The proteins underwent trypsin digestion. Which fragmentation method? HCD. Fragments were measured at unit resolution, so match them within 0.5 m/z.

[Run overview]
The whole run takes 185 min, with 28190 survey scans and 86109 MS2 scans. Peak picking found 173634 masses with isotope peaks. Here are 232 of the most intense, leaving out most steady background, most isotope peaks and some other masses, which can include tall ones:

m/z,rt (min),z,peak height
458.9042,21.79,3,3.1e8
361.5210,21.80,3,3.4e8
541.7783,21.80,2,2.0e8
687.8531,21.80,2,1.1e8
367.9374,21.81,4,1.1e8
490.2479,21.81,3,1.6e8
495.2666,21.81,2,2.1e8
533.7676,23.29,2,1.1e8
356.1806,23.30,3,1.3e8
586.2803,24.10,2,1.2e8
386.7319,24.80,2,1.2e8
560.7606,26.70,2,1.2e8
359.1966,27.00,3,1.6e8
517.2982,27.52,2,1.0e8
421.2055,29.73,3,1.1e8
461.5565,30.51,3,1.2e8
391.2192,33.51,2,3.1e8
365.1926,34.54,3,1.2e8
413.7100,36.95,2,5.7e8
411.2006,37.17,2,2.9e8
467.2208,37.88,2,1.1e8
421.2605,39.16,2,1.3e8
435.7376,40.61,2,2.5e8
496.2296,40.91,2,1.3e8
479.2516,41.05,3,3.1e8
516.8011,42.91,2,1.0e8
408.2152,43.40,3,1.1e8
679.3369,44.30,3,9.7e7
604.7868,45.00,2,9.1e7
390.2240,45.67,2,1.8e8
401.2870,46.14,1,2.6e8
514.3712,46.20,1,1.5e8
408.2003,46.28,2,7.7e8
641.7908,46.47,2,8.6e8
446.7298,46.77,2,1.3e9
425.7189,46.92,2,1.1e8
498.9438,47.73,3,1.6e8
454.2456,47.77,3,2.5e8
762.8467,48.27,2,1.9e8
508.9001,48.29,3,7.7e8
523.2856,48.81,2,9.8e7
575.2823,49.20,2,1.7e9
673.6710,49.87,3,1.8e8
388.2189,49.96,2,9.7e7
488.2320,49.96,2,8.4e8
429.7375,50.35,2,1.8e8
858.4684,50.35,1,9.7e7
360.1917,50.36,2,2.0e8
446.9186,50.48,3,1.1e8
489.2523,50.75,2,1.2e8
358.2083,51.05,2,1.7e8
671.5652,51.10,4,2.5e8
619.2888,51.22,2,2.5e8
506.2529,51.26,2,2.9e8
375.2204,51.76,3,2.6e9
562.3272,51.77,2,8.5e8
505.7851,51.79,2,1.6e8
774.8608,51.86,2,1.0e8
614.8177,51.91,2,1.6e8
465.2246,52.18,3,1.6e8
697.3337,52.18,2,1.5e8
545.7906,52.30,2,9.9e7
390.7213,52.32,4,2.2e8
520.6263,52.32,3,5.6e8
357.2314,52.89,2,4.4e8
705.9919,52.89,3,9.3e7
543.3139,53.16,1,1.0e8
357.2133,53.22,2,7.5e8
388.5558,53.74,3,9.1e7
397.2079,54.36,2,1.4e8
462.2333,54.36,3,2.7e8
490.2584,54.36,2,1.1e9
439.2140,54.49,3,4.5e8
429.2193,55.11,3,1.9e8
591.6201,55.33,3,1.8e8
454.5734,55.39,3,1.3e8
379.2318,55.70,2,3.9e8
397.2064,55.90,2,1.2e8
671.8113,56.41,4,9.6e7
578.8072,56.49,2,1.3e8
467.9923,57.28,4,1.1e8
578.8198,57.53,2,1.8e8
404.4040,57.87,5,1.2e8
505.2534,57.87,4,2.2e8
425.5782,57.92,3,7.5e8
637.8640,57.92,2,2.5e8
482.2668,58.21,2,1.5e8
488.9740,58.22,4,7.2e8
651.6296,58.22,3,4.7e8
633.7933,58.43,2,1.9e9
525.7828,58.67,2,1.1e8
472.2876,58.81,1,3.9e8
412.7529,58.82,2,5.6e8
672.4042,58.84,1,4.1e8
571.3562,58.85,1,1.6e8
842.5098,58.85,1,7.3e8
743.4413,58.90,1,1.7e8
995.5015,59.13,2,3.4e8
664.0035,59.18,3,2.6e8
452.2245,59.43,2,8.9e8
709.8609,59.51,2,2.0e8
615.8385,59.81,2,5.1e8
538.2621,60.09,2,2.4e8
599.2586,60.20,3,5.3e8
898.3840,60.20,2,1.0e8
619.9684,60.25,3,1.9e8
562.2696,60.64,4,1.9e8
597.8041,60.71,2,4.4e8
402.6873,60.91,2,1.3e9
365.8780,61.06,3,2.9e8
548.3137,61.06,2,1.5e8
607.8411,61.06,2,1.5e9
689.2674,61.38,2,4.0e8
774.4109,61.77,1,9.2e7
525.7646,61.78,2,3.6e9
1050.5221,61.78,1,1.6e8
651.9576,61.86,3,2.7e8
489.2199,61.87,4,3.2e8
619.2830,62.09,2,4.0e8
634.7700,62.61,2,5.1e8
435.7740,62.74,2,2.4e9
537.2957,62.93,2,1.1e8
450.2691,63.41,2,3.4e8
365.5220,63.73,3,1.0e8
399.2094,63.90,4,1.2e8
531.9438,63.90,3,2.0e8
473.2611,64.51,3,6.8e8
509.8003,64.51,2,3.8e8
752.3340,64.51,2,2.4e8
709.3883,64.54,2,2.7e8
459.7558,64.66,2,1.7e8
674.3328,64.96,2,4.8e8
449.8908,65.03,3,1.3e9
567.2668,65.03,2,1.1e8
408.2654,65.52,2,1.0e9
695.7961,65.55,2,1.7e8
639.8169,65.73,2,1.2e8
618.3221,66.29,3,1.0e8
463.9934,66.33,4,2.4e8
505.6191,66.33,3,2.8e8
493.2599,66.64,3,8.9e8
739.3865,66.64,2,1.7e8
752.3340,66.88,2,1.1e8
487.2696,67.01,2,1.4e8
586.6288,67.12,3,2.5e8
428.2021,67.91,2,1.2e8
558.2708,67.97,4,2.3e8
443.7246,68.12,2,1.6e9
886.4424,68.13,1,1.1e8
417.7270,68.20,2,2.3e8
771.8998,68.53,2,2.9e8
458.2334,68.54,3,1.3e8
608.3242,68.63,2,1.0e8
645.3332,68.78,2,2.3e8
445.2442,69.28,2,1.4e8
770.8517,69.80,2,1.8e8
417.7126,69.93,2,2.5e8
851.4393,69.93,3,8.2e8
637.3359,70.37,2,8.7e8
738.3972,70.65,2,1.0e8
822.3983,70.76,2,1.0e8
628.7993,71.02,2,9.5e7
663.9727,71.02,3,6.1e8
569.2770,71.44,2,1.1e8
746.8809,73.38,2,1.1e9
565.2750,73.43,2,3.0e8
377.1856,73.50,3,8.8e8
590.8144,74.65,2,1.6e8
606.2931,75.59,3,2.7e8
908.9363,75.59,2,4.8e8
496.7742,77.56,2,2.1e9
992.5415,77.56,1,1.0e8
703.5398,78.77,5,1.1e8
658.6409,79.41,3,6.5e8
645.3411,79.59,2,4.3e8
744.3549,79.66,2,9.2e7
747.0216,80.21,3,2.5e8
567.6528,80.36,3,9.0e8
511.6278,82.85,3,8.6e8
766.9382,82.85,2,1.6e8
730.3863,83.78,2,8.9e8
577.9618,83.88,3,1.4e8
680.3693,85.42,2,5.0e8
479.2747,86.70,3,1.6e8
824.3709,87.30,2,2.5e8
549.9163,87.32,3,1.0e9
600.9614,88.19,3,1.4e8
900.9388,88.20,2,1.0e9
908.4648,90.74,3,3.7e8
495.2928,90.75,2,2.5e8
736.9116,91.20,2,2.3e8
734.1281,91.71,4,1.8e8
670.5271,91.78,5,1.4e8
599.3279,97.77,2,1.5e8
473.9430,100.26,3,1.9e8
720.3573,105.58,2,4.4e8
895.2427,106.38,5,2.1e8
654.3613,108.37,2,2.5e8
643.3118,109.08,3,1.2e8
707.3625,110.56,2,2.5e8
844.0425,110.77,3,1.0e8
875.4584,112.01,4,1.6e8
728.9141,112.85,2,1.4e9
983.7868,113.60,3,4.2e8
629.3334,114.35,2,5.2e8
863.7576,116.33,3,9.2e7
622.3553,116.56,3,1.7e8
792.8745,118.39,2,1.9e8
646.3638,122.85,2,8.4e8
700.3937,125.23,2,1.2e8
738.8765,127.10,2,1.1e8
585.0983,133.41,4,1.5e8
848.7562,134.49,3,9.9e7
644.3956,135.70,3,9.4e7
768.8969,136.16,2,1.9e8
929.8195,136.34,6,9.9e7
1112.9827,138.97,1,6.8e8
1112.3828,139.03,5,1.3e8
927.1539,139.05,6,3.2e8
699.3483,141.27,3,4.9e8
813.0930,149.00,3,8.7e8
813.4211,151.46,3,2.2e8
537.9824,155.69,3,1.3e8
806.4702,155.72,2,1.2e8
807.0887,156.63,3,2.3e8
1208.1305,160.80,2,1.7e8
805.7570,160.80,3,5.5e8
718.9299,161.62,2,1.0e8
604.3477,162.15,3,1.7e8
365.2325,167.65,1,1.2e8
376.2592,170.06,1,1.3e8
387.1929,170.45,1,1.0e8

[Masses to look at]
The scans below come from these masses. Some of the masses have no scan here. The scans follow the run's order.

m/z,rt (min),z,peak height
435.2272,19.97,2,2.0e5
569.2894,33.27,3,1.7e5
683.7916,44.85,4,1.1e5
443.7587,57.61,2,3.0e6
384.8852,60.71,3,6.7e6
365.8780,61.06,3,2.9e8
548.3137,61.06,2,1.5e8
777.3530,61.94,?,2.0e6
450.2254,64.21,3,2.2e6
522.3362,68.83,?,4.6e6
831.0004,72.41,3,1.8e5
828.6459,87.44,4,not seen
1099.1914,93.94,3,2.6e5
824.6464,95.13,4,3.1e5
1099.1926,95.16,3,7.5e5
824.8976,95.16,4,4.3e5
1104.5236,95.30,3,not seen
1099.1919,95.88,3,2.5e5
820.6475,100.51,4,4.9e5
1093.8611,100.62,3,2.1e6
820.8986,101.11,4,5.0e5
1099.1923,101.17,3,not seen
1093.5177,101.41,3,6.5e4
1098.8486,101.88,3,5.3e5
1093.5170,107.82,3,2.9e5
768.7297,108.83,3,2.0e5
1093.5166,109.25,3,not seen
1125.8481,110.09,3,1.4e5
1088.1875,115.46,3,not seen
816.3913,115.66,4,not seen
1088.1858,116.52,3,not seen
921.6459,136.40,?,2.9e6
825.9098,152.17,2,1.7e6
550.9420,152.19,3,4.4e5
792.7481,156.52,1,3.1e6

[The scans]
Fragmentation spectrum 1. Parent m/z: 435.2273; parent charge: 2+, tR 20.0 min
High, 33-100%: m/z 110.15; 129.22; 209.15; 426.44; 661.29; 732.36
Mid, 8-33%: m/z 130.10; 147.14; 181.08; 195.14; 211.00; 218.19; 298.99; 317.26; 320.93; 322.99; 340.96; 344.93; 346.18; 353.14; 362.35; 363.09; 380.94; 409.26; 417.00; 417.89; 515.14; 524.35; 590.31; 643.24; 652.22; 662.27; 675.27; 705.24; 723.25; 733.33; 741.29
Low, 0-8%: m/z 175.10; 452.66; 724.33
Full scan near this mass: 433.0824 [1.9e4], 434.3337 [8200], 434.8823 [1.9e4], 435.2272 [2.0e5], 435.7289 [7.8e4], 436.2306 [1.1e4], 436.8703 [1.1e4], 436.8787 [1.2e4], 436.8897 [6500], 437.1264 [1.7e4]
Rank 1: HAAEDKAK
Estimated confidence: near certain
Assignments: 129.22 (y1-H2O), 147.14 (y1), 181.08 (a2), 209.15 (b2), 218.19 (y2), 346.18 (y3), 362.35 (b7^2), 409.26 (b4), 426.44 (precursor-H2O^2), 524.35 (b5), 590.31 (y5), 643.24 (y6-H2O), 652.22 (b6), 661.29 (y6), 662.27 (y6 13C), 705.24 (b7-H2O), 723.25 (b7), 724.33 (b7 13C), 732.36 (y7), 733.33 (y7 13C)

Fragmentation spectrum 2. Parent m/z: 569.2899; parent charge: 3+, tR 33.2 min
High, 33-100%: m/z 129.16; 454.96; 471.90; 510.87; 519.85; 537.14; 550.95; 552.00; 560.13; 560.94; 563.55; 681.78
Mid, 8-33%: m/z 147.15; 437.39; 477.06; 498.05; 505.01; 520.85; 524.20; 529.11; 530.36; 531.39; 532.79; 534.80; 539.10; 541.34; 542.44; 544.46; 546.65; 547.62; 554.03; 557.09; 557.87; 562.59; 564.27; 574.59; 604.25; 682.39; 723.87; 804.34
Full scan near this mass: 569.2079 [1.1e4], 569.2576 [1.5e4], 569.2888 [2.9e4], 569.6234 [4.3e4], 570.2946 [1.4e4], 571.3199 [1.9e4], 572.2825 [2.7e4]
Rank 1: NKEK(cam)GQC(cam)SISQELK
Estimated confidence: long shot
Lower-ranked matches: NK(cam)EKGQC(cam)SISQELK - long shot; (cam)-NKEKGQC(cam)SISQELK - long shot
The peaks do not settle the modification site.
Assignments (best match): 129.16 (y1-H2O), 147.15 (y1), 546.65 (y9^2), 552.00 (b9^2), 563.55 (precursor-H2O^3), 604.25 (y5), 804.34 (y7)

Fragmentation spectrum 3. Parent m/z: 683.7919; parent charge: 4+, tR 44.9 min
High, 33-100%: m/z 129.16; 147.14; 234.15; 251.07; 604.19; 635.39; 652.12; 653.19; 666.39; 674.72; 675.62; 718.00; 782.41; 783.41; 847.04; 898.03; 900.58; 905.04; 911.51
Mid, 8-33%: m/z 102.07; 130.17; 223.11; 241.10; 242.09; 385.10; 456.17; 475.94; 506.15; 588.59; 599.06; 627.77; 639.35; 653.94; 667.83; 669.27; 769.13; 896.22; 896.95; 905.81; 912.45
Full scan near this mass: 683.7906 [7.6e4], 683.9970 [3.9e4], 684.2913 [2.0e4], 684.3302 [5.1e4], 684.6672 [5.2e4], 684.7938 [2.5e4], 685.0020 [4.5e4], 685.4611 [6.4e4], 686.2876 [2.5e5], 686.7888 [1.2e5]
Rank 1: KAQLENHEPEEEEEEEM(ox)ETEEK
Estimated confidence: very likely
Assignments: 129.16 (y1-H2O), 147.14 (y1), 456.17 (y7^2), 475.94 (b8^2), 506.15 (y4), 635.39 (y5), 666.39 (b6-H2O), 718.00 (b12^2), 782.41 (y6), 783.41 (y6 13C), 847.04 (b14^2), 911.51 (y7 or b15^2)

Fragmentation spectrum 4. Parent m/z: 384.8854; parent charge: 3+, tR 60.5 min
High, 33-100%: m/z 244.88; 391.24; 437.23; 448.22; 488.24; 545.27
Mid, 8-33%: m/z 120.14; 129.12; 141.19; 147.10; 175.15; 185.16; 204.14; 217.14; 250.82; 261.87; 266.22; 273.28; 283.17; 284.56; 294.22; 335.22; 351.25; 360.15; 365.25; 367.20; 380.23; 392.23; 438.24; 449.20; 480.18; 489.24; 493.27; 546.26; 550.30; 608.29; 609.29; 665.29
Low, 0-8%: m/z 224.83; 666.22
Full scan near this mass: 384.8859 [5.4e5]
Rank 1: K(cam)PPGLDPPFK
Estimated confidence: long shot
Lower-ranked matches: (cam)-KPPGLDPPFK - long shot
The peaks do not settle the modification site.
Assignments (best match): 120.14 (imm. F), 129.12 (y1-H2O), 147.10 (y1), 244.88 (y4^2), 283.17 (b2), 294.22 (y2), 380.23 (b3), 391.24 (y3), 437.23 (b4), 438.24 (b4 13C), 488.24 (y4), 489.24 (y4 13C), 550.30 (b5), 665.29 (b6), 666.22 (b6 13C)

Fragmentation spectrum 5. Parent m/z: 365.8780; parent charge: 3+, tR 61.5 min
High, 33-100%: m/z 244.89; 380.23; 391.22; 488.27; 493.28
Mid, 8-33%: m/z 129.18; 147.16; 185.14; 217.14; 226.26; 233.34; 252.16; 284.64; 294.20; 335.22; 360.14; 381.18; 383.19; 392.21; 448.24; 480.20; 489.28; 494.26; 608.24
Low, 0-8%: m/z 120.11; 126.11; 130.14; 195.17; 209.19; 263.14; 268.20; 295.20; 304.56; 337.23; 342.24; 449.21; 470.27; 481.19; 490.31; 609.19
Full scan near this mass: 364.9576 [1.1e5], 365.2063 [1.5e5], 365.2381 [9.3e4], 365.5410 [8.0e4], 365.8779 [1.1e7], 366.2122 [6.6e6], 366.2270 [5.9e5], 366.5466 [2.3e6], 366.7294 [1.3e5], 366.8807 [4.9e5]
Rank 1: KPPGLDPPFK
Estimated confidence: near certain
Assignments: 120.11 (imm. F), 129.18 (y1-H2O), 147.16 (y1), 209.19 (b2-NH3), 226.26 (b2), 244.89 (y4^2), 294.20 (y2), 360.14 (precursor-H2O^3), 380.23 (b4), 381.18 (b4 13C), 391.22 (y3), 392.21 (y3 13C), 470.27 (y4-H2O), 488.27 (y4), 489.28 (y4 13C), 493.28 (b5), 494.26 (b5 13C), 608.24 (b6), 609.19 (b6 13C)

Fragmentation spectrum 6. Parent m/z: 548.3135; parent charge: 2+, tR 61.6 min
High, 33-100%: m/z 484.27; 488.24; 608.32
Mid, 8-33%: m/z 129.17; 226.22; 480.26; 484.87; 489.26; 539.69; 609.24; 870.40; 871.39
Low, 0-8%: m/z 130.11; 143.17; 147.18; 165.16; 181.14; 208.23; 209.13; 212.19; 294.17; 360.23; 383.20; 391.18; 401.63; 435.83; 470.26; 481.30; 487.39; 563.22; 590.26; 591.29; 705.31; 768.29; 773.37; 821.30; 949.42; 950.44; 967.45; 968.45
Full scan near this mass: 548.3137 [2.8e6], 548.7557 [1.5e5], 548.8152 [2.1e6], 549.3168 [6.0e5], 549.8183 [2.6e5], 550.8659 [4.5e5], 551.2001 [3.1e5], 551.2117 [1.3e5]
The same neutral mass as scan 5, at another charge and at about the same time. The peaks in common include that scan's b2, b6, y1, y2, y3 and y4.
Rank 1: KPPGLDPPFK
Estimated confidence: near certain
Assignments: 129.17 (y1-H2O), 147.18 (y1), 208.23 (b2-H2O), 226.22 (b2), 294.17 (y2), 391.18 (y3), 435.83 (y8^2), 470.26 (y4-H2O), 484.27 (y9^2), 488.24 (y4), 489.26 (y4 13C), 590.26 (b6-H2O), 608.32 (b6), 609.24 (b6 13C), 705.31 (b7), 773.37 (y7), 870.40 (y8), 871.39 (y8 13C), 967.45 (y9), 968.45 (y9 13C)

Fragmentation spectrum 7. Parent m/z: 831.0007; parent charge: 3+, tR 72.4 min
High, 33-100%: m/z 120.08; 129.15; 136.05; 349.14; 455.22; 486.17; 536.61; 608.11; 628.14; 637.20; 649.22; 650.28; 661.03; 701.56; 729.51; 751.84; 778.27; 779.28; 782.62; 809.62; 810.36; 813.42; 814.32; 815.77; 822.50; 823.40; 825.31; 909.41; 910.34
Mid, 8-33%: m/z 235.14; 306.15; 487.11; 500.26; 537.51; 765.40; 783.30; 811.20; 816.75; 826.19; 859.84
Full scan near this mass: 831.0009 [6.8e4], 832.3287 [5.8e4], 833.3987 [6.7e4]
Rank 1: FGTM(ox)SSM(ox)SGADDTVYMEYHSSR
Estimated confidence: near certain
Assignments: 120.08 (imm. F), 136.05 (imm. Y), 306.15 (b3), 349.14 (y3), 486.17 (y4), 649.22 (y5), 650.28 (y5 13C), 661.03 (b13^2), 729.51 (y19^3), 751.84 (y12^2), 778.27 (y6), 779.28 (y6 13C), 815.77 (y14^2), 825.31 (precursor-H2O^3), 859.84 (y15^2), 909.41 (y7)

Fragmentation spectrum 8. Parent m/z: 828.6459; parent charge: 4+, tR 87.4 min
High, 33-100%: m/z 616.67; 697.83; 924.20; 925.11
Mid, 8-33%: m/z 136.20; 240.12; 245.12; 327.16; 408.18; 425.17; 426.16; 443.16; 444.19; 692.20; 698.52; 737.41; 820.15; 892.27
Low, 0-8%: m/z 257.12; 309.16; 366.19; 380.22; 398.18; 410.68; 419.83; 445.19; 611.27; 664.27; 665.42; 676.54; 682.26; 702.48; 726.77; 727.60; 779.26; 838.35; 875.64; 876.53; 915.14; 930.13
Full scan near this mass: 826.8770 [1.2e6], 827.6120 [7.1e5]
Rank 1: QQSVPAASSYDSPM(ox)PPSM(ox)EDRAPLPPVPAEK
Estimated confidence: very likely
Assignments: 136.20 (imm. Y), 240.12 (b2-NH3), 257.12 (b2), 327.16 (b3-NH3), 425.17 (b4-H2O), 443.16 (b4), 444.19 (y4), 445.19 (y4 13C), 611.27 (b6), 616.67 (y17^3), 664.27 (b7-H2O), 682.26 (b7), 697.83 (y19^3), 726.77 (y20^3), 737.41 (y7), 838.35 (b9-H2O), 875.64 (y16^2), 924.20 (y17^2)

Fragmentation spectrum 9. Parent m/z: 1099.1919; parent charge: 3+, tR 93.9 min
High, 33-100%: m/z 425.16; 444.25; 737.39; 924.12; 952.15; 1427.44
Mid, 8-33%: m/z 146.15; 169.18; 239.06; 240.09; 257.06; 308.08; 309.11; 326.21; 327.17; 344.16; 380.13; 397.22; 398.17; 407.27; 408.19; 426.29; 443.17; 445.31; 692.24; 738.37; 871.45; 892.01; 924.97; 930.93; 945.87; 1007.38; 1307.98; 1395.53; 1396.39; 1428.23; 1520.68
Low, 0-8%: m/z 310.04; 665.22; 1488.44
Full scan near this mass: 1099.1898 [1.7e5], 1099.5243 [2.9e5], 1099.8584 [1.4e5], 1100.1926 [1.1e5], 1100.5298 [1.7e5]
Relative to scan 8, this peptide measures about 16.00 Da lighter. Shared peaks include scan 8's b2, b4, y4, y7 and y17^2.
Rank 1: QQSVPAASSYDSPMPPSM(ox)EDRAPLPPVPAEK
Estimated confidence: toss-up
Assignments: 239.06 (b2-H2O), 240.09 (b2-NH3), 257.06 (b2), 326.21 (b3-H2O), 327.17 (b3-NH3), 344.16 (b3), 425.16 (b4-H2O), 443.17 (b4), 444.25 (y4), 445.31 (y4 13C), 665.22 (b7-NH3), 737.39 (y7), 738.37 (y7 13C), 924.12 (y17^2), 952.15 (y27^3), 1307.98 (y24^2), 1427.44 (y27^2), 1520.68 (y29^2)

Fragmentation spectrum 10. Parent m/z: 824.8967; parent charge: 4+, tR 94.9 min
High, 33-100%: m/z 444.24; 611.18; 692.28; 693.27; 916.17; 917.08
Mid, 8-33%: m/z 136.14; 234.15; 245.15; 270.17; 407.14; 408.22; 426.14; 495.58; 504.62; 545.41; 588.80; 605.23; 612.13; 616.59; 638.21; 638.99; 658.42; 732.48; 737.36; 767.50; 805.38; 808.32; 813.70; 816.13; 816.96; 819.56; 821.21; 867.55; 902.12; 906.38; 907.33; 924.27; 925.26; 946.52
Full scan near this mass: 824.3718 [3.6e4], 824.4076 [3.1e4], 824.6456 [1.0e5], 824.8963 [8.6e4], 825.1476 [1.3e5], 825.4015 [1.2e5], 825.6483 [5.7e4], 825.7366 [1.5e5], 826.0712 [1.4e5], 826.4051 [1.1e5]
Rank 1: QQSVPAASSYDSPM(ox)PPSMEDRAPLPPVPAEK as its M+1 isotope
Estimated confidence: toss-up
Assignments: 136.14 (imm. Y), 444.24 (y4), 611.18 (b6 or y17^3), 692.28 (y19^3), 737.36 (y7), 867.55 (y16^2), 916.17 (y17^2)

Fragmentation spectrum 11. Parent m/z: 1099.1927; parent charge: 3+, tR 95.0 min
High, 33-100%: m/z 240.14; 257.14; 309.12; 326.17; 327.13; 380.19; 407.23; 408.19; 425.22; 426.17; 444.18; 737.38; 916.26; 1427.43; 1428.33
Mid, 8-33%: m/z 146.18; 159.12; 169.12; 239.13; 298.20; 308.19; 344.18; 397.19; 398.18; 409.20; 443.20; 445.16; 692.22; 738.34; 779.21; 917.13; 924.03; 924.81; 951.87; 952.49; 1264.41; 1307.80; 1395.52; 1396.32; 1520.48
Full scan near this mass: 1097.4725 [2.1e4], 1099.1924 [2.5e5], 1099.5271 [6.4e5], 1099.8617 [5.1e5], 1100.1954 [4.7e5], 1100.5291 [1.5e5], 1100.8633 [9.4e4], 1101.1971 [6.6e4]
Rank 1: QQSVPAASSYDSPMPPSM(ox)EDRAPLPPVPAEK
Estimated confidence: toss-up
Lower-ranked matches: QQSVPAASSYDSPM(ox)PPSMEDRAPLPPVPAEK - toss-up
The peaks do not settle the modification site.
Assignments (best match): 239.13 (b2-H2O), 257.14 (b2), 326.17 (b3-H2O), 327.13 (b3-NH3), 344.18 (b3), 425.22 (b4-H2O), 443.20 (b4), 444.18 (y4), 445.16 (y4 13C), 737.38 (y7), 738.34 (y7 13C), 924.03 (y17^2), 951.87 (y27^3), 1264.41 (y23^2), 1307.80 (y24^2), 1427.43 (y27^2), 1520.48 (y29^2)

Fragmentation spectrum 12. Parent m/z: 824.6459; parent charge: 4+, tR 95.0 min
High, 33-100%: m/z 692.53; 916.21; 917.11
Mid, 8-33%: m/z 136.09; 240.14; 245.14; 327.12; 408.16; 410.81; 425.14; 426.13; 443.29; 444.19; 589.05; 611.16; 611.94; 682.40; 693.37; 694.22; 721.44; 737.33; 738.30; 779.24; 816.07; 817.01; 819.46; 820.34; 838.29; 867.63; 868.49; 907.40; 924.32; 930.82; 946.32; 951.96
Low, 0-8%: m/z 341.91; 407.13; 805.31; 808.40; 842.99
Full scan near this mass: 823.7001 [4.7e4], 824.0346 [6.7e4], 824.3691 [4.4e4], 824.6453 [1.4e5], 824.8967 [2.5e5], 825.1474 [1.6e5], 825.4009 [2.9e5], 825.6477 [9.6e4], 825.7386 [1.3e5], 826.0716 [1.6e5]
Against scan 8, this peptide measures about 16.00 Da lighter. The peaks in common include that scan's b4, b7, y4 and y7. Moved by the same mass, divided by the ion's charge: that scan's y16^2 to 867.63, y17^2 to 916.21, y19^3 to 692.53, y20^3 to 721.44.
Rank 1: QQSVPAASSYDSPM(ox)PPSMEDRAPLPPVPAEK
Estimated confidence: likely
Lower-ranked matches: QQSVPAASSYDSPMPPSM(ox)EDRAPLPPVPAEK - long shot
The peaks do not settle the modification site.
Assignments (best match): 136.09 (imm. Y), 240.14 (b2-NH3), 327.12 (b3-NH3), 341.91 (b7^2), 425.14 (b4-H2O), 443.29 (b4), 444.19 (y4), 611.16 (b6 or y17^3), 682.40 (b7), 692.53 (y19^3), 721.44 (y20^3), 737.33 (y7), 838.29 (b9-H2O), 842.99 (y23^3), 867.63 (y16^2), 916.21 (y17^2), 951.96 (y27^3)

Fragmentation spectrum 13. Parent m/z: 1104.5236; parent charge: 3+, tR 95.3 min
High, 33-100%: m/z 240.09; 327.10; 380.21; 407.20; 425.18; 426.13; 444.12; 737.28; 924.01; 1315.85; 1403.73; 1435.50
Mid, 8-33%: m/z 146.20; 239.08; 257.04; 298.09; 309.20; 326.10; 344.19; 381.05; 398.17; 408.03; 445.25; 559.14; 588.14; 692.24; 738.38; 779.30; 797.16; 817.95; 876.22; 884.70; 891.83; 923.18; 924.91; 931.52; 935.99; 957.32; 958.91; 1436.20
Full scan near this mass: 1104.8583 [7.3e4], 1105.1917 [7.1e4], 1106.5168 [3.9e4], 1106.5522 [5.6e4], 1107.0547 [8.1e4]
Same neutral mass as scan 8, at another charge, but 8 min later. The peaks in common include that scan's b2, y4, y7 and y17^2.
Rank 1: QQSVPAASSYDSPM(ox)PPSM(ox)EDRAPLPPVPAEK
Estimated confidence: very likely
Assignments: 239.08 (b2-H2O), 240.09 (b2-NH3), 257.04 (b2), 326.10 (b3-H2O), 327.10 (b3-NH3), 344.19 (b3), 425.18 (b4-H2O), 444.12 (y4), 445.25 (y4 13C), 588.14 (y11^2), 737.28 (y7), 738.38 (y7 13C), 817.95 (y15-H2O^2), 924.01 (y17^2), 957.32 (y27^3), 1315.85 (y24^2), 1435.50 (y27^2)

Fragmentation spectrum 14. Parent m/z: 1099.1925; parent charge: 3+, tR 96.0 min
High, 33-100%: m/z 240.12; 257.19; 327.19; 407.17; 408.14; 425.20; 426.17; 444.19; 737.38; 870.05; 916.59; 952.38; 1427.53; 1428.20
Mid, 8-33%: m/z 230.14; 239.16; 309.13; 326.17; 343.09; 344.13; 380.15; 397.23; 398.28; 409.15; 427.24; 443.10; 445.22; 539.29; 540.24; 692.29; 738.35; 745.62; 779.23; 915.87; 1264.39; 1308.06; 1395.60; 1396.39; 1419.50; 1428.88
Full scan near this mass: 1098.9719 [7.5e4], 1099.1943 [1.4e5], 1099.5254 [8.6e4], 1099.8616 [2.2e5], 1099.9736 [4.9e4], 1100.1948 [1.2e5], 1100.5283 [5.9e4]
Relative to scan 13, this peptide measures about 15.99 Da lighter. Recurring here: that scan's b2, b3, y4 and y7. Shifted by that mass, divided by the ion's charge: scan 13's y17^2 to 915.87, y24^2 to 1308.06, y27^2 to 1427.53.
Rank 1: QQSVPAASSYDSPM(ox)PPSMEDRAPLPPVPAEK
Estimated confidence: likely
Lower-ranked matches: QQSVPAASSYDSPMPPSM(ox)EDRAPLPPVPAEK - long shot
The peaks do not settle the modification site.
Assignments (best match): 239.16 (b2-H2O), 240.12 (b2-NH3), 257.19 (b2), 326.17 (b3-H2O), 327.19 (b3-NH3), 344.13 (b3), 425.20 (b4-H2O), 443.10 (b4), 444.19 (y4), 445.22 (y4 13C), 692.29 (y19^3), 737.38 (y7), 738.35 (y7 13C), 915.87 (y17^2), 1264.39 (y23^2), 1308.06 (y24^2), 1427.53 (y27^2)

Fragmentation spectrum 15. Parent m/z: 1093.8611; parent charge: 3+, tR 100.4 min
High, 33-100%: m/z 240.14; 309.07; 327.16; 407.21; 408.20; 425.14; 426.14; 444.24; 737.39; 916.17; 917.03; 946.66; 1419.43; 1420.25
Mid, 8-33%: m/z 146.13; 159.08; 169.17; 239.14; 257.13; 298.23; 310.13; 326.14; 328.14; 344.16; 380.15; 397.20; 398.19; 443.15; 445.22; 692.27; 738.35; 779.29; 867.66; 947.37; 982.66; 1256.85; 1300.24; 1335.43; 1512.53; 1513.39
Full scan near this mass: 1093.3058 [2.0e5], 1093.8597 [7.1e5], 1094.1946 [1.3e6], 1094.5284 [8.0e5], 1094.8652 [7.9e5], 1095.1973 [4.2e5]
Compared with scan 13, this peptide measures about 31.99 Da lighter. Shared peaks include that scan's b2, b3, y4 and y7. Shifted by that mass, divided by the ion's charge: that scan's y27^2 to 1419.43, y27^3 to 946.66.
Rank 1: QQSVPAASSYDSPMPPSMEDRAPLPPVPAEK
Estimated confidence: very likely
Assignments: 239.14 (b2-H2O), 257.13 (b2), 326.14 (b3-H2O), 327.16 (b3-NH3), 344.16 (b3), 443.15 (b4), 444.24 (y4), 445.22 (y4 13C), 737.39 (y7), 738.35 (y7 13C), 867.66 (y16^2), 916.17 (y17^2), 946.66 (y27^3), 947.37 (y9), 1335.43 (y25^2), 1419.43 (y27^2), 1512.53 (y29^2)

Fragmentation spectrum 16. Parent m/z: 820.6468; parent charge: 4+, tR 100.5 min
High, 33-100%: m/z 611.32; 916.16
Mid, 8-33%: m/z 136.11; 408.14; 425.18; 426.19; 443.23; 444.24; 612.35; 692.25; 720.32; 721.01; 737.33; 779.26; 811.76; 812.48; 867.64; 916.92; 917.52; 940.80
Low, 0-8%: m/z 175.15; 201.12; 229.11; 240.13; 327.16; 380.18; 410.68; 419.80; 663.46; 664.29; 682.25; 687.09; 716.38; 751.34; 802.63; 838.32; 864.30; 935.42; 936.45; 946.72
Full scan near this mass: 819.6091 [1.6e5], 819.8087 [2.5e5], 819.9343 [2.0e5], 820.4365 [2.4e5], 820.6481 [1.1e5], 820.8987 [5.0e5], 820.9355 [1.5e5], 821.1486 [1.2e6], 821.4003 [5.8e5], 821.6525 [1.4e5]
The same neutral mass as scan 15, in a different charge state and at about the same time. Shared peaks include scan 15's b4, y4, y7, y16^2, y17^2 and y27^3.
Rank 1: QQSVPAASSYDSPMPPSMEDRAPLPPVPAEK
Estimated confidence: very likely
Assignments: 136.11 (imm. Y), 229.11 (a2), 240.13 (b2-NH3), 327.16 (b3-NH3), 425.18 (b4-H2O), 443.23 (b4), 444.24 (y4), 611.32 (b6), 612.35 (b6 13C), 682.25 (b7), 687.09 (y19^3), 720.32 (y7-NH3), 737.33 (y7), 751.34 (b8-H2O), 838.32 (b9-H2O), 867.64 (y16^2), 916.16 (y17^2), 946.72 (y27^3)

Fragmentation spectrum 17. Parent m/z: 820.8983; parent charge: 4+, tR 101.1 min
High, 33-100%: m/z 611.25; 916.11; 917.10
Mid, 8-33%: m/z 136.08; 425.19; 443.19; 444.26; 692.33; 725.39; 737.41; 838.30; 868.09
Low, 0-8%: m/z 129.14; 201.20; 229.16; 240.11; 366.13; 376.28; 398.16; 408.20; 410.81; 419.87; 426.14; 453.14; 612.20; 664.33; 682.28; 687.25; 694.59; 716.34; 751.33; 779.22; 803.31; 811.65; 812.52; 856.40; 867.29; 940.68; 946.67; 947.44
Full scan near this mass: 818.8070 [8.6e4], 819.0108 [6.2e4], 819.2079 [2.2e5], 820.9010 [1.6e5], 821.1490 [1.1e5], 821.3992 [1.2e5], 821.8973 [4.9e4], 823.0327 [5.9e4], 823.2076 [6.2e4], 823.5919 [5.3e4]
Rank 1: QQSVPAASSYDSPMPPSMEDRAPLPPVPAEK as its M+1 isotope
Estimated confidence: very likely
Assignments: 136.08 (imm. Y), 229.16 (a2), 240.11 (b2-NH3), 425.19 (b4-H2O), 443.19 (b4), 444.26 (y4), 611.25 (b6), 612.20 (b6 13C), 664.33 (b7-H2O), 682.28 (b7), 725.39 (b14^2), 737.41 (y7), 751.33 (b8-H2O), 838.30 (b9-H2O), 856.40 (b9), 916.11 (y17^2)

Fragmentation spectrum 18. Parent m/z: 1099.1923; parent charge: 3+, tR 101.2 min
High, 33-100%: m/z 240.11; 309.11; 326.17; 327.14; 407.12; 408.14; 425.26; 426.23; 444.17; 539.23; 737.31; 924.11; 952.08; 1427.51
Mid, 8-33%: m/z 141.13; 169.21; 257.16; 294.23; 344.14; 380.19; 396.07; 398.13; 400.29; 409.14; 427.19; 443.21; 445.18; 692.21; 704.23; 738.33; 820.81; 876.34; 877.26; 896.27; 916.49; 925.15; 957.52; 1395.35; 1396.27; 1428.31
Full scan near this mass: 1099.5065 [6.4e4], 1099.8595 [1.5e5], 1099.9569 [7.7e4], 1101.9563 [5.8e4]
Relative to scan 13, the neutral mass is about 15.99 Da lighter. Shared peaks include scan 13's b2, b3, y4, y7 and y17^2. Shifted by that mass, divided by the ion's charge: scan 13's y27^2 to 1427.51, y27^3 to 952.08.
Rank 1: QQSVPAASSYDSPMPPSM(ox)EDRAPLPPVPAEK
Estimated confidence: toss-up
Assignments: 240.11 (b2-NH3), 257.16 (b2), 326.17 (b3-H2O), 327.14 (b3-NH3), 344.14 (b3), 425.26 (b4-H2O), 443.21 (b4), 444.17 (y4), 445.18 (y4 13C), 737.31 (y7), 738.33 (y7 13C), 924.11 (y17^2), 952.08 (y27^3), 1427.51 (y27^2)

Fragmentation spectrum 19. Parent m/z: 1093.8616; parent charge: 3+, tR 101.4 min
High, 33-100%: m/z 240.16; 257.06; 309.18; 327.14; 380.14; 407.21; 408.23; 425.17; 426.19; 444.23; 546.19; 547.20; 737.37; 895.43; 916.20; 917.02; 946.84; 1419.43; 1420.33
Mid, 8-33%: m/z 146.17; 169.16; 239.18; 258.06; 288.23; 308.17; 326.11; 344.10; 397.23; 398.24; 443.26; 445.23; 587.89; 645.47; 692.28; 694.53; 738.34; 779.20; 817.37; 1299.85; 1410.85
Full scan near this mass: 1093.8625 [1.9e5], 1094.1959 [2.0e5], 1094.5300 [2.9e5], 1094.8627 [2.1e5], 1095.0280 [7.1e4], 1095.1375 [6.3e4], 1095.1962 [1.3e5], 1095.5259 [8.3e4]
Same precursor as scan 15. Shared peaks include that scan's b2, b3, b4, y4, y7, y17^2, y27^2 and y27^3.
Rank 1: QQSVPAASSYDSPMPPSMEDRAPLPPVPAEK
Estimated confidence: very likely
Assignments: 239.18 (b2-H2O), 257.06 (b2), 326.11 (b3-H2O), 344.10 (b3), 425.17 (b4-H2O), 443.26 (b4), 444.23 (y4), 445.23 (y4 13C), 546.19 (y15^3), 587.89 (y11^2), 645.47 (y12^2), 737.37 (y7), 738.34 (y7 13C), 916.20 (y17^2), 946.84 (y27^3), 1299.85 (y24^2), 1419.43 (y27^2)

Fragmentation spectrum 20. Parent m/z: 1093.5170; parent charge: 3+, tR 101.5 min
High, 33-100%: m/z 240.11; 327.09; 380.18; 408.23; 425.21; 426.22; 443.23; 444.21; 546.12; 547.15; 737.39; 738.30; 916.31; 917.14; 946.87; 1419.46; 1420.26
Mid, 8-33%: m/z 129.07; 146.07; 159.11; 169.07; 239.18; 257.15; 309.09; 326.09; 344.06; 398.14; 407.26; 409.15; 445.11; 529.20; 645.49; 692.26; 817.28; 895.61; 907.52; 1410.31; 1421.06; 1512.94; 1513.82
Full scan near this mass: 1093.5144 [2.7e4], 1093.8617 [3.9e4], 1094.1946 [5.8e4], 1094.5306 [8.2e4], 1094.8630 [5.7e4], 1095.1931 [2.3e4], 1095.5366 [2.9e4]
Against scan 16, the neutral mass is about 1.03 Da lighter. Recurring here: that scan's y4, y7 and y17^2.
Rank 1: (pyro)-QQSVPAASSYDSPM(ox)PPSMEDRAPLPPVPAEK
Estimated confidence: toss-up
Lower-ranked matches: (pyro)-QQSVPAASSYDSPMPPSM(ox)EDRAPLPPVPAEK - long shot
The peaks do not settle the modification site.
Assignments (best match): 129.07 (y1-H2O), 240.11 (b2), 309.09 (b3-H2O), 327.09 (b3), 398.14 (a4), 408.23 (b4-H2O), 444.21 (y4), 445.11 (y4 13C), 645.49 (y12^2), 737.39 (y7), 916.31 (y17^2)

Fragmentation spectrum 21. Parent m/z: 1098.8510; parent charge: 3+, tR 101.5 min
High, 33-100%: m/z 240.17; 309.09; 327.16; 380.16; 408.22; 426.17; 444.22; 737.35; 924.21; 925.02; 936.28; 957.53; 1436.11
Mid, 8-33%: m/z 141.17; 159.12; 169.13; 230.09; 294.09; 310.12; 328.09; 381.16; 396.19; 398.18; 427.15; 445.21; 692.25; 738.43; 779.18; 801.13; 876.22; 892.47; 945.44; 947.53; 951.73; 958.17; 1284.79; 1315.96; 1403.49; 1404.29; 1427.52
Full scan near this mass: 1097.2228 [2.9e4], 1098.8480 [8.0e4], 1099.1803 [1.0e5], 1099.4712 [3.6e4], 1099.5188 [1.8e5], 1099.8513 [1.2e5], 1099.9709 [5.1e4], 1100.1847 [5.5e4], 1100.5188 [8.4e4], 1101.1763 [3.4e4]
Compared with scan 13, this peptide measures about 17.02 Da lighter. Recurring here: scan 13's y4, y7, y17^2, y24^2 and y27^3. Shifted by that mass: scan 13's b2 to 240.17, b3 to 327.16.
Rank 1: (pyro)-QQSVPAASSYDSPM(ox)PPSM(ox)EDRAPLPPVPAEK
Estimated confidence: very likely
Assignments: 240.17 (b2), 309.09 (b3-H2O), 327.16 (b3), 398.18 (a4), 408.22 (b4-H2O), 426.17 (b4), 444.22 (y4), 445.21 (y4 13C), 737.35 (y7), 738.43 (y7 13C), 924.21 (y17^2), 947.53 (y9), 957.53 (y27^3), 1315.96 (y24^2)

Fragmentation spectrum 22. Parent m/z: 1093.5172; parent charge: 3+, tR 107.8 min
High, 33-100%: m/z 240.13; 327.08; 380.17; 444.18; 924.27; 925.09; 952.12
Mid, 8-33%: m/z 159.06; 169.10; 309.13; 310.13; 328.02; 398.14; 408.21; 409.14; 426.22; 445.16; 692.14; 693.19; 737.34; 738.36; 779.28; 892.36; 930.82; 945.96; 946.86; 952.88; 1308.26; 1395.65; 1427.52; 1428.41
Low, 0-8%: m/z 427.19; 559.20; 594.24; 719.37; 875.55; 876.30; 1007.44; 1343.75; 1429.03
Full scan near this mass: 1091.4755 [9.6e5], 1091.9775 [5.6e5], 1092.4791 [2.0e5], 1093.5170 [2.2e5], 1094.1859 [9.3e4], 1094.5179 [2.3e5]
Relative to scan 21, this peptide measures about 16.00 Da lighter. Shared peaks include that scan's b2, b3, y4, y7 and y17^2. Shifted by that mass, divided by the ion's charge: that scan's y27^3 to 952.12.
Rank 1: (pyro)-QQSVPAASSYDSPMPPSM(ox)EDRAPLPPVPAEK
Estimated confidence: very likely
Assignments: 240.13 (b2), 309.13 (b3-H2O), 327.08 (b3), 398.14 (a4), 408.21 (b4-H2O), 426.22 (b4 or y4-H2O), 444.18 (y4), 445.16 (y4 13C), 559.20 (b11^2), 594.24 (b6), 719.37 (y7-H2O), 737.34 (y7), 875.55 (y16^2), 924.27 (y17^2), 930.82 (b18^2), 952.12 (y27^3), 1427.52 (y27^2)

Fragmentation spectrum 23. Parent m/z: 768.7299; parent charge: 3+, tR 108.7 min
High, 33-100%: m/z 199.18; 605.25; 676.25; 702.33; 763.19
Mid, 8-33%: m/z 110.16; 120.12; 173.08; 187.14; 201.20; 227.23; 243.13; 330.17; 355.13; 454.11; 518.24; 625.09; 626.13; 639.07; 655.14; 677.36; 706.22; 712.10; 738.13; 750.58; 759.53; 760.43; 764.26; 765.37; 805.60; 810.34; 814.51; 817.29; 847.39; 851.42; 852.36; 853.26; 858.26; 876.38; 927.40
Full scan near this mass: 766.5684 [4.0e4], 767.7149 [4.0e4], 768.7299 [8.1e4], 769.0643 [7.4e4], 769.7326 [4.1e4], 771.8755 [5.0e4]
Rank 1: GSPLVLKDPSLFSSLSASSTSSH
Estimated confidence: near certain
Assignments: 110.16 (imm. H), 120.12 (imm. F), 243.13 (y2), 330.17 (y3), 355.13 (b4), 454.11 (b5 or b9^2), 518.24 (y5), 605.25 (y6), 676.25 (y7), 805.60 (y16^2), 810.34 (b8), 876.38 (y9)

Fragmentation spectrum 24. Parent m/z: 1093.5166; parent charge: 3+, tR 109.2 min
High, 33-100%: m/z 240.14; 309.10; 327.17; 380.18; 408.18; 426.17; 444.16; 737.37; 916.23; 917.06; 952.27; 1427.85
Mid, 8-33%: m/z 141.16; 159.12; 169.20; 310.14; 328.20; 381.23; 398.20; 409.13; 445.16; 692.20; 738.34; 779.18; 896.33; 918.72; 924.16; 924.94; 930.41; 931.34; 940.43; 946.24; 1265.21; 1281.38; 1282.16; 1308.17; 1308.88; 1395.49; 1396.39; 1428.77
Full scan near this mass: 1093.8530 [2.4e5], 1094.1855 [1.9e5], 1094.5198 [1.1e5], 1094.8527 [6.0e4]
Rank 1: (pyro)-QQSVPAASSYDSPM(ox)PPSMEDRAPLPPVPAEK
Estimated confidence: long shot
Lower-ranked matches: (pyro)-QQSVPAASSYDSPMPPSM(ox)EDRAPLPPVPAEK - long shot
The peaks do not settle the modification site.
Assignments (best match): 240.14 (b2), 309.10 (b3-H2O), 327.17 (b3), 398.20 (a4), 408.18 (b4-H2O), 409.13 (b4-H2O 13C), 426.17 (b4), 444.16 (y4), 445.16 (y4 13C), 737.37 (y7), 738.34 (y7 13C), 916.23 (y17^2), 930.41 (y9-NH3), 931.34 (b18^2), 952.27 (y27^3)

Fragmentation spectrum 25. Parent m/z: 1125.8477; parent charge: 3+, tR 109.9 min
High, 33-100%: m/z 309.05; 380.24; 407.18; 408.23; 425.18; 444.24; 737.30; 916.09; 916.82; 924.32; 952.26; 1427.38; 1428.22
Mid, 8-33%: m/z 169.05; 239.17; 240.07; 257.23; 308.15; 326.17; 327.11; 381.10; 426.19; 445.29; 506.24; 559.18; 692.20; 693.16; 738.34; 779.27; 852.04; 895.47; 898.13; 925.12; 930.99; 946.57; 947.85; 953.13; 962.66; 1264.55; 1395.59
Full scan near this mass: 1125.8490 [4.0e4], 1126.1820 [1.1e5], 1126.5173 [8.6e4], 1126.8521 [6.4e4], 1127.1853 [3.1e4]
Rank 1: QQSVPAASSYDS(ph)PMPPSM(ox)EDRAPLPPVPAEK
Estimated confidence: long shot
Lower-ranked matches: QQSVPAASSY(ph)DSPMPPSM(ox)EDRAPLPPVPAEK - long shot; QQSVPAASS(ph)YDSPMPPSM(ox)EDRAPLPPVPAEK - long shot; QQS(ph)VPAASSYDSPM(ox)PPSMEDRAPLPPVPAEK - long shot
The peaks do not settle the modification site.
Assignments (best match): 239.17 (b2-H2O), 240.07 (b2-NH3), 257.23 (b2), 326.17 (b3-H2O), 425.18 (b4-H2O), 426.19 (b4-H2O 13C), 444.24 (y4), 445.29 (y4 13C), 737.30 (y7), 738.34 (y7 13C), 924.32 (y17^2), 947.85 (y9)

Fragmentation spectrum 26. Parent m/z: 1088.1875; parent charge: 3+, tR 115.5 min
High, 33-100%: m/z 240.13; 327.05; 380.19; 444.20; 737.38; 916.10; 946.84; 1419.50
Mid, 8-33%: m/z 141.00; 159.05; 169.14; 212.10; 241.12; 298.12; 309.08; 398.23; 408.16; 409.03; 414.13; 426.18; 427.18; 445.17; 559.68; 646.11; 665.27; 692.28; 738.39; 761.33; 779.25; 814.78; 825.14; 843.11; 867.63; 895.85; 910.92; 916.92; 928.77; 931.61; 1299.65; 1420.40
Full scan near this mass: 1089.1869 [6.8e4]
Relative to scan 22, this peptide measures about 15.99 Da lighter. Recurring here: scan 22's b2, b3, y4 and y7. Moved by the same mass, divided by the ion's charge: scan 22's y16^2 to 867.63, y17^2 to 916.10, y27^2 to 1419.50, y27^3 to 946.84.
Rank 1: (pyro)-QQSVPAASSYDSPMPPSMEDRAPLPPVPAEK
Estimated confidence: very likely
Assignments: 212.10 (a2), 240.13 (b2), 309.08 (b3-H2O), 327.05 (b3), 398.23 (a4), 408.16 (b4-H2O), 426.18 (b4), 444.20 (y4), 445.17 (y4 13C), 665.27 (b7), 737.38 (y7), 738.39 (y7 13C), 867.63 (y16^2), 916.10 (y17^2), 946.84 (y27^3), 1299.65 (y24^2), 1419.50 (y27^2)

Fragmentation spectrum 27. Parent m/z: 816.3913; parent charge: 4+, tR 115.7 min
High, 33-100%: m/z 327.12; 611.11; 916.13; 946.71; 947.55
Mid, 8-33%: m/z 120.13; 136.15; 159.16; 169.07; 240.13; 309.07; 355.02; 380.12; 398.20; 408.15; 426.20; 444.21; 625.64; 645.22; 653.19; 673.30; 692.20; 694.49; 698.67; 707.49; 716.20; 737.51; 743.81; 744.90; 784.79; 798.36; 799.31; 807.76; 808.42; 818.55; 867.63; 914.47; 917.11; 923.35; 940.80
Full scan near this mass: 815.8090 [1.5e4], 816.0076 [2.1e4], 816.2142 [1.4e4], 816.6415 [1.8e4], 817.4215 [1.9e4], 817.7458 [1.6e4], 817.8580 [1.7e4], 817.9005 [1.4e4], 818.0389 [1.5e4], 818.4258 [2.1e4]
The same neutral mass as scan 26, at another charge and at about the same time. Shared peaks include that scan's b2, b3, b4, y4, y7, y16^2, y17^2 and y27^3.
Rank 1: (pyro)-QQSVPAASSYDSPMPPSMEDRAPLPPVPAEK
Estimated confidence: very likely
Assignments: 136.15 (imm. Y), 240.13 (b2), 309.07 (b3-H2O), 327.12 (b3), 398.20 (a4), 408.15 (b4-H2O), 426.20 (b4), 444.21 (y4), 611.11 (y17^3), 716.20 (y20^3), 737.51 (y7), 867.63 (y16^2), 916.13 (y17^2), 923.35 (b18^2), 946.71 (y27^3), 947.55 (y9)

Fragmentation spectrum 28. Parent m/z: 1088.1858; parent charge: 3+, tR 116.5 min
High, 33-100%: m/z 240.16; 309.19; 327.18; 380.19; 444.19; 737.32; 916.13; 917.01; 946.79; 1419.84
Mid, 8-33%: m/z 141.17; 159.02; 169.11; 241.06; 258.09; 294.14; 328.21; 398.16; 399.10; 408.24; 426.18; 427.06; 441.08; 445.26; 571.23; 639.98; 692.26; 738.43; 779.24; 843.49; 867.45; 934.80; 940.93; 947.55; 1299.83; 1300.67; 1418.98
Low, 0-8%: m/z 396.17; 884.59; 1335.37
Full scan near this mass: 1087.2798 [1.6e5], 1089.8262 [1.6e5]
The same neutral mass as scan 27, at another charge. The peaks in common include that scan's b2, b3, b4, y4, y7, y16^2, y17^2 and y27^3.
Rank 1: (pyro)-QQSVPAASSYDSPMPPSMEDRAPLPPVPAEK
Estimated confidence: very likely
Assignments: 240.16 (b2), 258.09 (y2-H2O), 309.19 (b3-H2O), 327.18 (b3), 398.16 (a4), 408.24 (b4-H2O), 426.18 (b4), 427.06 (b4 13C), 444.19 (y4), 445.26 (y4 13C), 737.32 (y7), 738.43 (y7 13C), 867.45 (y16^2), 884.59 (y25-H2O^3), 916.13 (y17^2), 946.79 (y27^3), 1299.83 (y24^2), 1335.37 (y25^2), 1418.98 (y13 or y27^2)

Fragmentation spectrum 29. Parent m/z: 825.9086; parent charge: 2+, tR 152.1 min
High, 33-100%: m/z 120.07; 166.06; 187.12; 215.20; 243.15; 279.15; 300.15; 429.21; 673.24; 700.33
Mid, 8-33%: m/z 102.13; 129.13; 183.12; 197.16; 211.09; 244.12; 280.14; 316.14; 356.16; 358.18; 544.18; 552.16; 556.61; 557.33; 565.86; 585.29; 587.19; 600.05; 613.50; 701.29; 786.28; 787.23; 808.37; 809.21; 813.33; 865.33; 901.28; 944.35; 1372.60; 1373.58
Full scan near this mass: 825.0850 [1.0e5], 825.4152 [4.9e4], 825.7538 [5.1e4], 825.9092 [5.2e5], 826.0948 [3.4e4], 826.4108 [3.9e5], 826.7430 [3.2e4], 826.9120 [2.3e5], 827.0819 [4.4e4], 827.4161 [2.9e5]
Rank 1: ADIEDELDKTIELF
Estimated confidence: near certain
Assignments: 120.07 (imm. F), 166.06 (y1), 187.12 (b2), 279.15 (y2), 300.15 (b3), 429.21 (b4), 544.18 (b5), 565.86 (b10^2), 673.24 (b6), 786.28 (b7), 865.33 (y7), 901.28 (b8), 1372.60 (b12), 1373.58 (b12 13C)

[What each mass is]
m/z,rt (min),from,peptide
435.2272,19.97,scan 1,HAAEDKAK
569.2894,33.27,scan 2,NKEK(cam)GQC(cam)SISQELK (only a guess)
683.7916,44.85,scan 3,KAQLENHEPEEEEEEEM(ox)ETEEK
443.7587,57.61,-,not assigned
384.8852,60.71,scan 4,K(cam)PPGLDPPFK (only a guess)
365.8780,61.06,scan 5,KPPGLDPPFK
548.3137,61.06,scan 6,KPPGLDPPFK
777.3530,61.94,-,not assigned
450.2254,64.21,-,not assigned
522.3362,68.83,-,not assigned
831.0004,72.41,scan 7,FGTM(ox)SSM(ox)SGADDTVYMEYHSSR
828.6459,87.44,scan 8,QQSVPAASSYDSPM(ox)PPSM(ox)EDRAPLPPVPAEK
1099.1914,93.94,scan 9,QQSVPAASSYDSPMPPSM(ox)EDRAPLPPVPAEK (uncertain)
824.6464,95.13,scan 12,QQSVPAASSYDSPM(ox)PPSMEDRAPLPPVPAEK (site uncertain)
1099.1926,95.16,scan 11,QQSVPAASSYDSPMPPSM(ox)EDRAPLPPVPAEK (site uncertain)
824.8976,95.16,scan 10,QQSVPAASSYDSPM(ox)PPSMEDRAPLPPVPAEK as its M+1 isotope (uncertain)
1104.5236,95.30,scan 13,QQSVPAASSYDSPM(ox)PPSM(ox)EDRAPLPPVPAEK
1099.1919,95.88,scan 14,QQSVPAASSYDSPM(ox)PPSMEDRAPLPPVPAEK (site uncertain)
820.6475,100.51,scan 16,QQSVPAASSYDSPMPPSMEDRAPLPPVPAEK
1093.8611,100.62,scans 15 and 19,QQSVPAASSYDSPMPPSMEDRAPLPPVPAEK
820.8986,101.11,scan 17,QQSVPAASSYDSPMPPSMEDRAPLPPVPAEK as its M+1 isotope
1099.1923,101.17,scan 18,QQSVPAASSYDSPMPPSM(ox)EDRAPLPPVPAEK (uncertain)
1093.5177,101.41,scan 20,(pyro)-QQSVPAASSYDSPM(ox)PPSMEDRAPLPPVPAEK (uncertain)
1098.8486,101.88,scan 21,(pyro)-QQSVPAASSYDSPM(ox)PPSM(ox)EDRAPLPPVPAEK
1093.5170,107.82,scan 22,(pyro)-QQSVPAASSYDSPMPPSM(ox)EDRAPLPPVPAEK
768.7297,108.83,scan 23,GSPLVLKDPSLFSSLSASSTSSH
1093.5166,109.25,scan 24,(pyro)-QQSVPAASSYDSPM(ox)PPSMEDRAPLPPVPAEK (only a guess)
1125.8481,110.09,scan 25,QQSVPAASSYDS(ph)PMPPSM(ox)EDRAPLPPVPAEK (only a guess)
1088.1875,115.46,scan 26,(pyro)-QQSVPAASSYDSPMPPSMEDRAPLPPVPAEK
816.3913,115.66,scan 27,(pyro)-QQSVPAASSYDSPMPPSMEDRAPLPPVPAEK
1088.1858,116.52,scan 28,(pyro)-QQSVPAASSYDSPMPPSMEDRAPLPPVPAEK
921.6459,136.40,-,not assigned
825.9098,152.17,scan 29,ADIEDELDKTIELF
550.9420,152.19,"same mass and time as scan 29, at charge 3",ADIEDELDKTIELF
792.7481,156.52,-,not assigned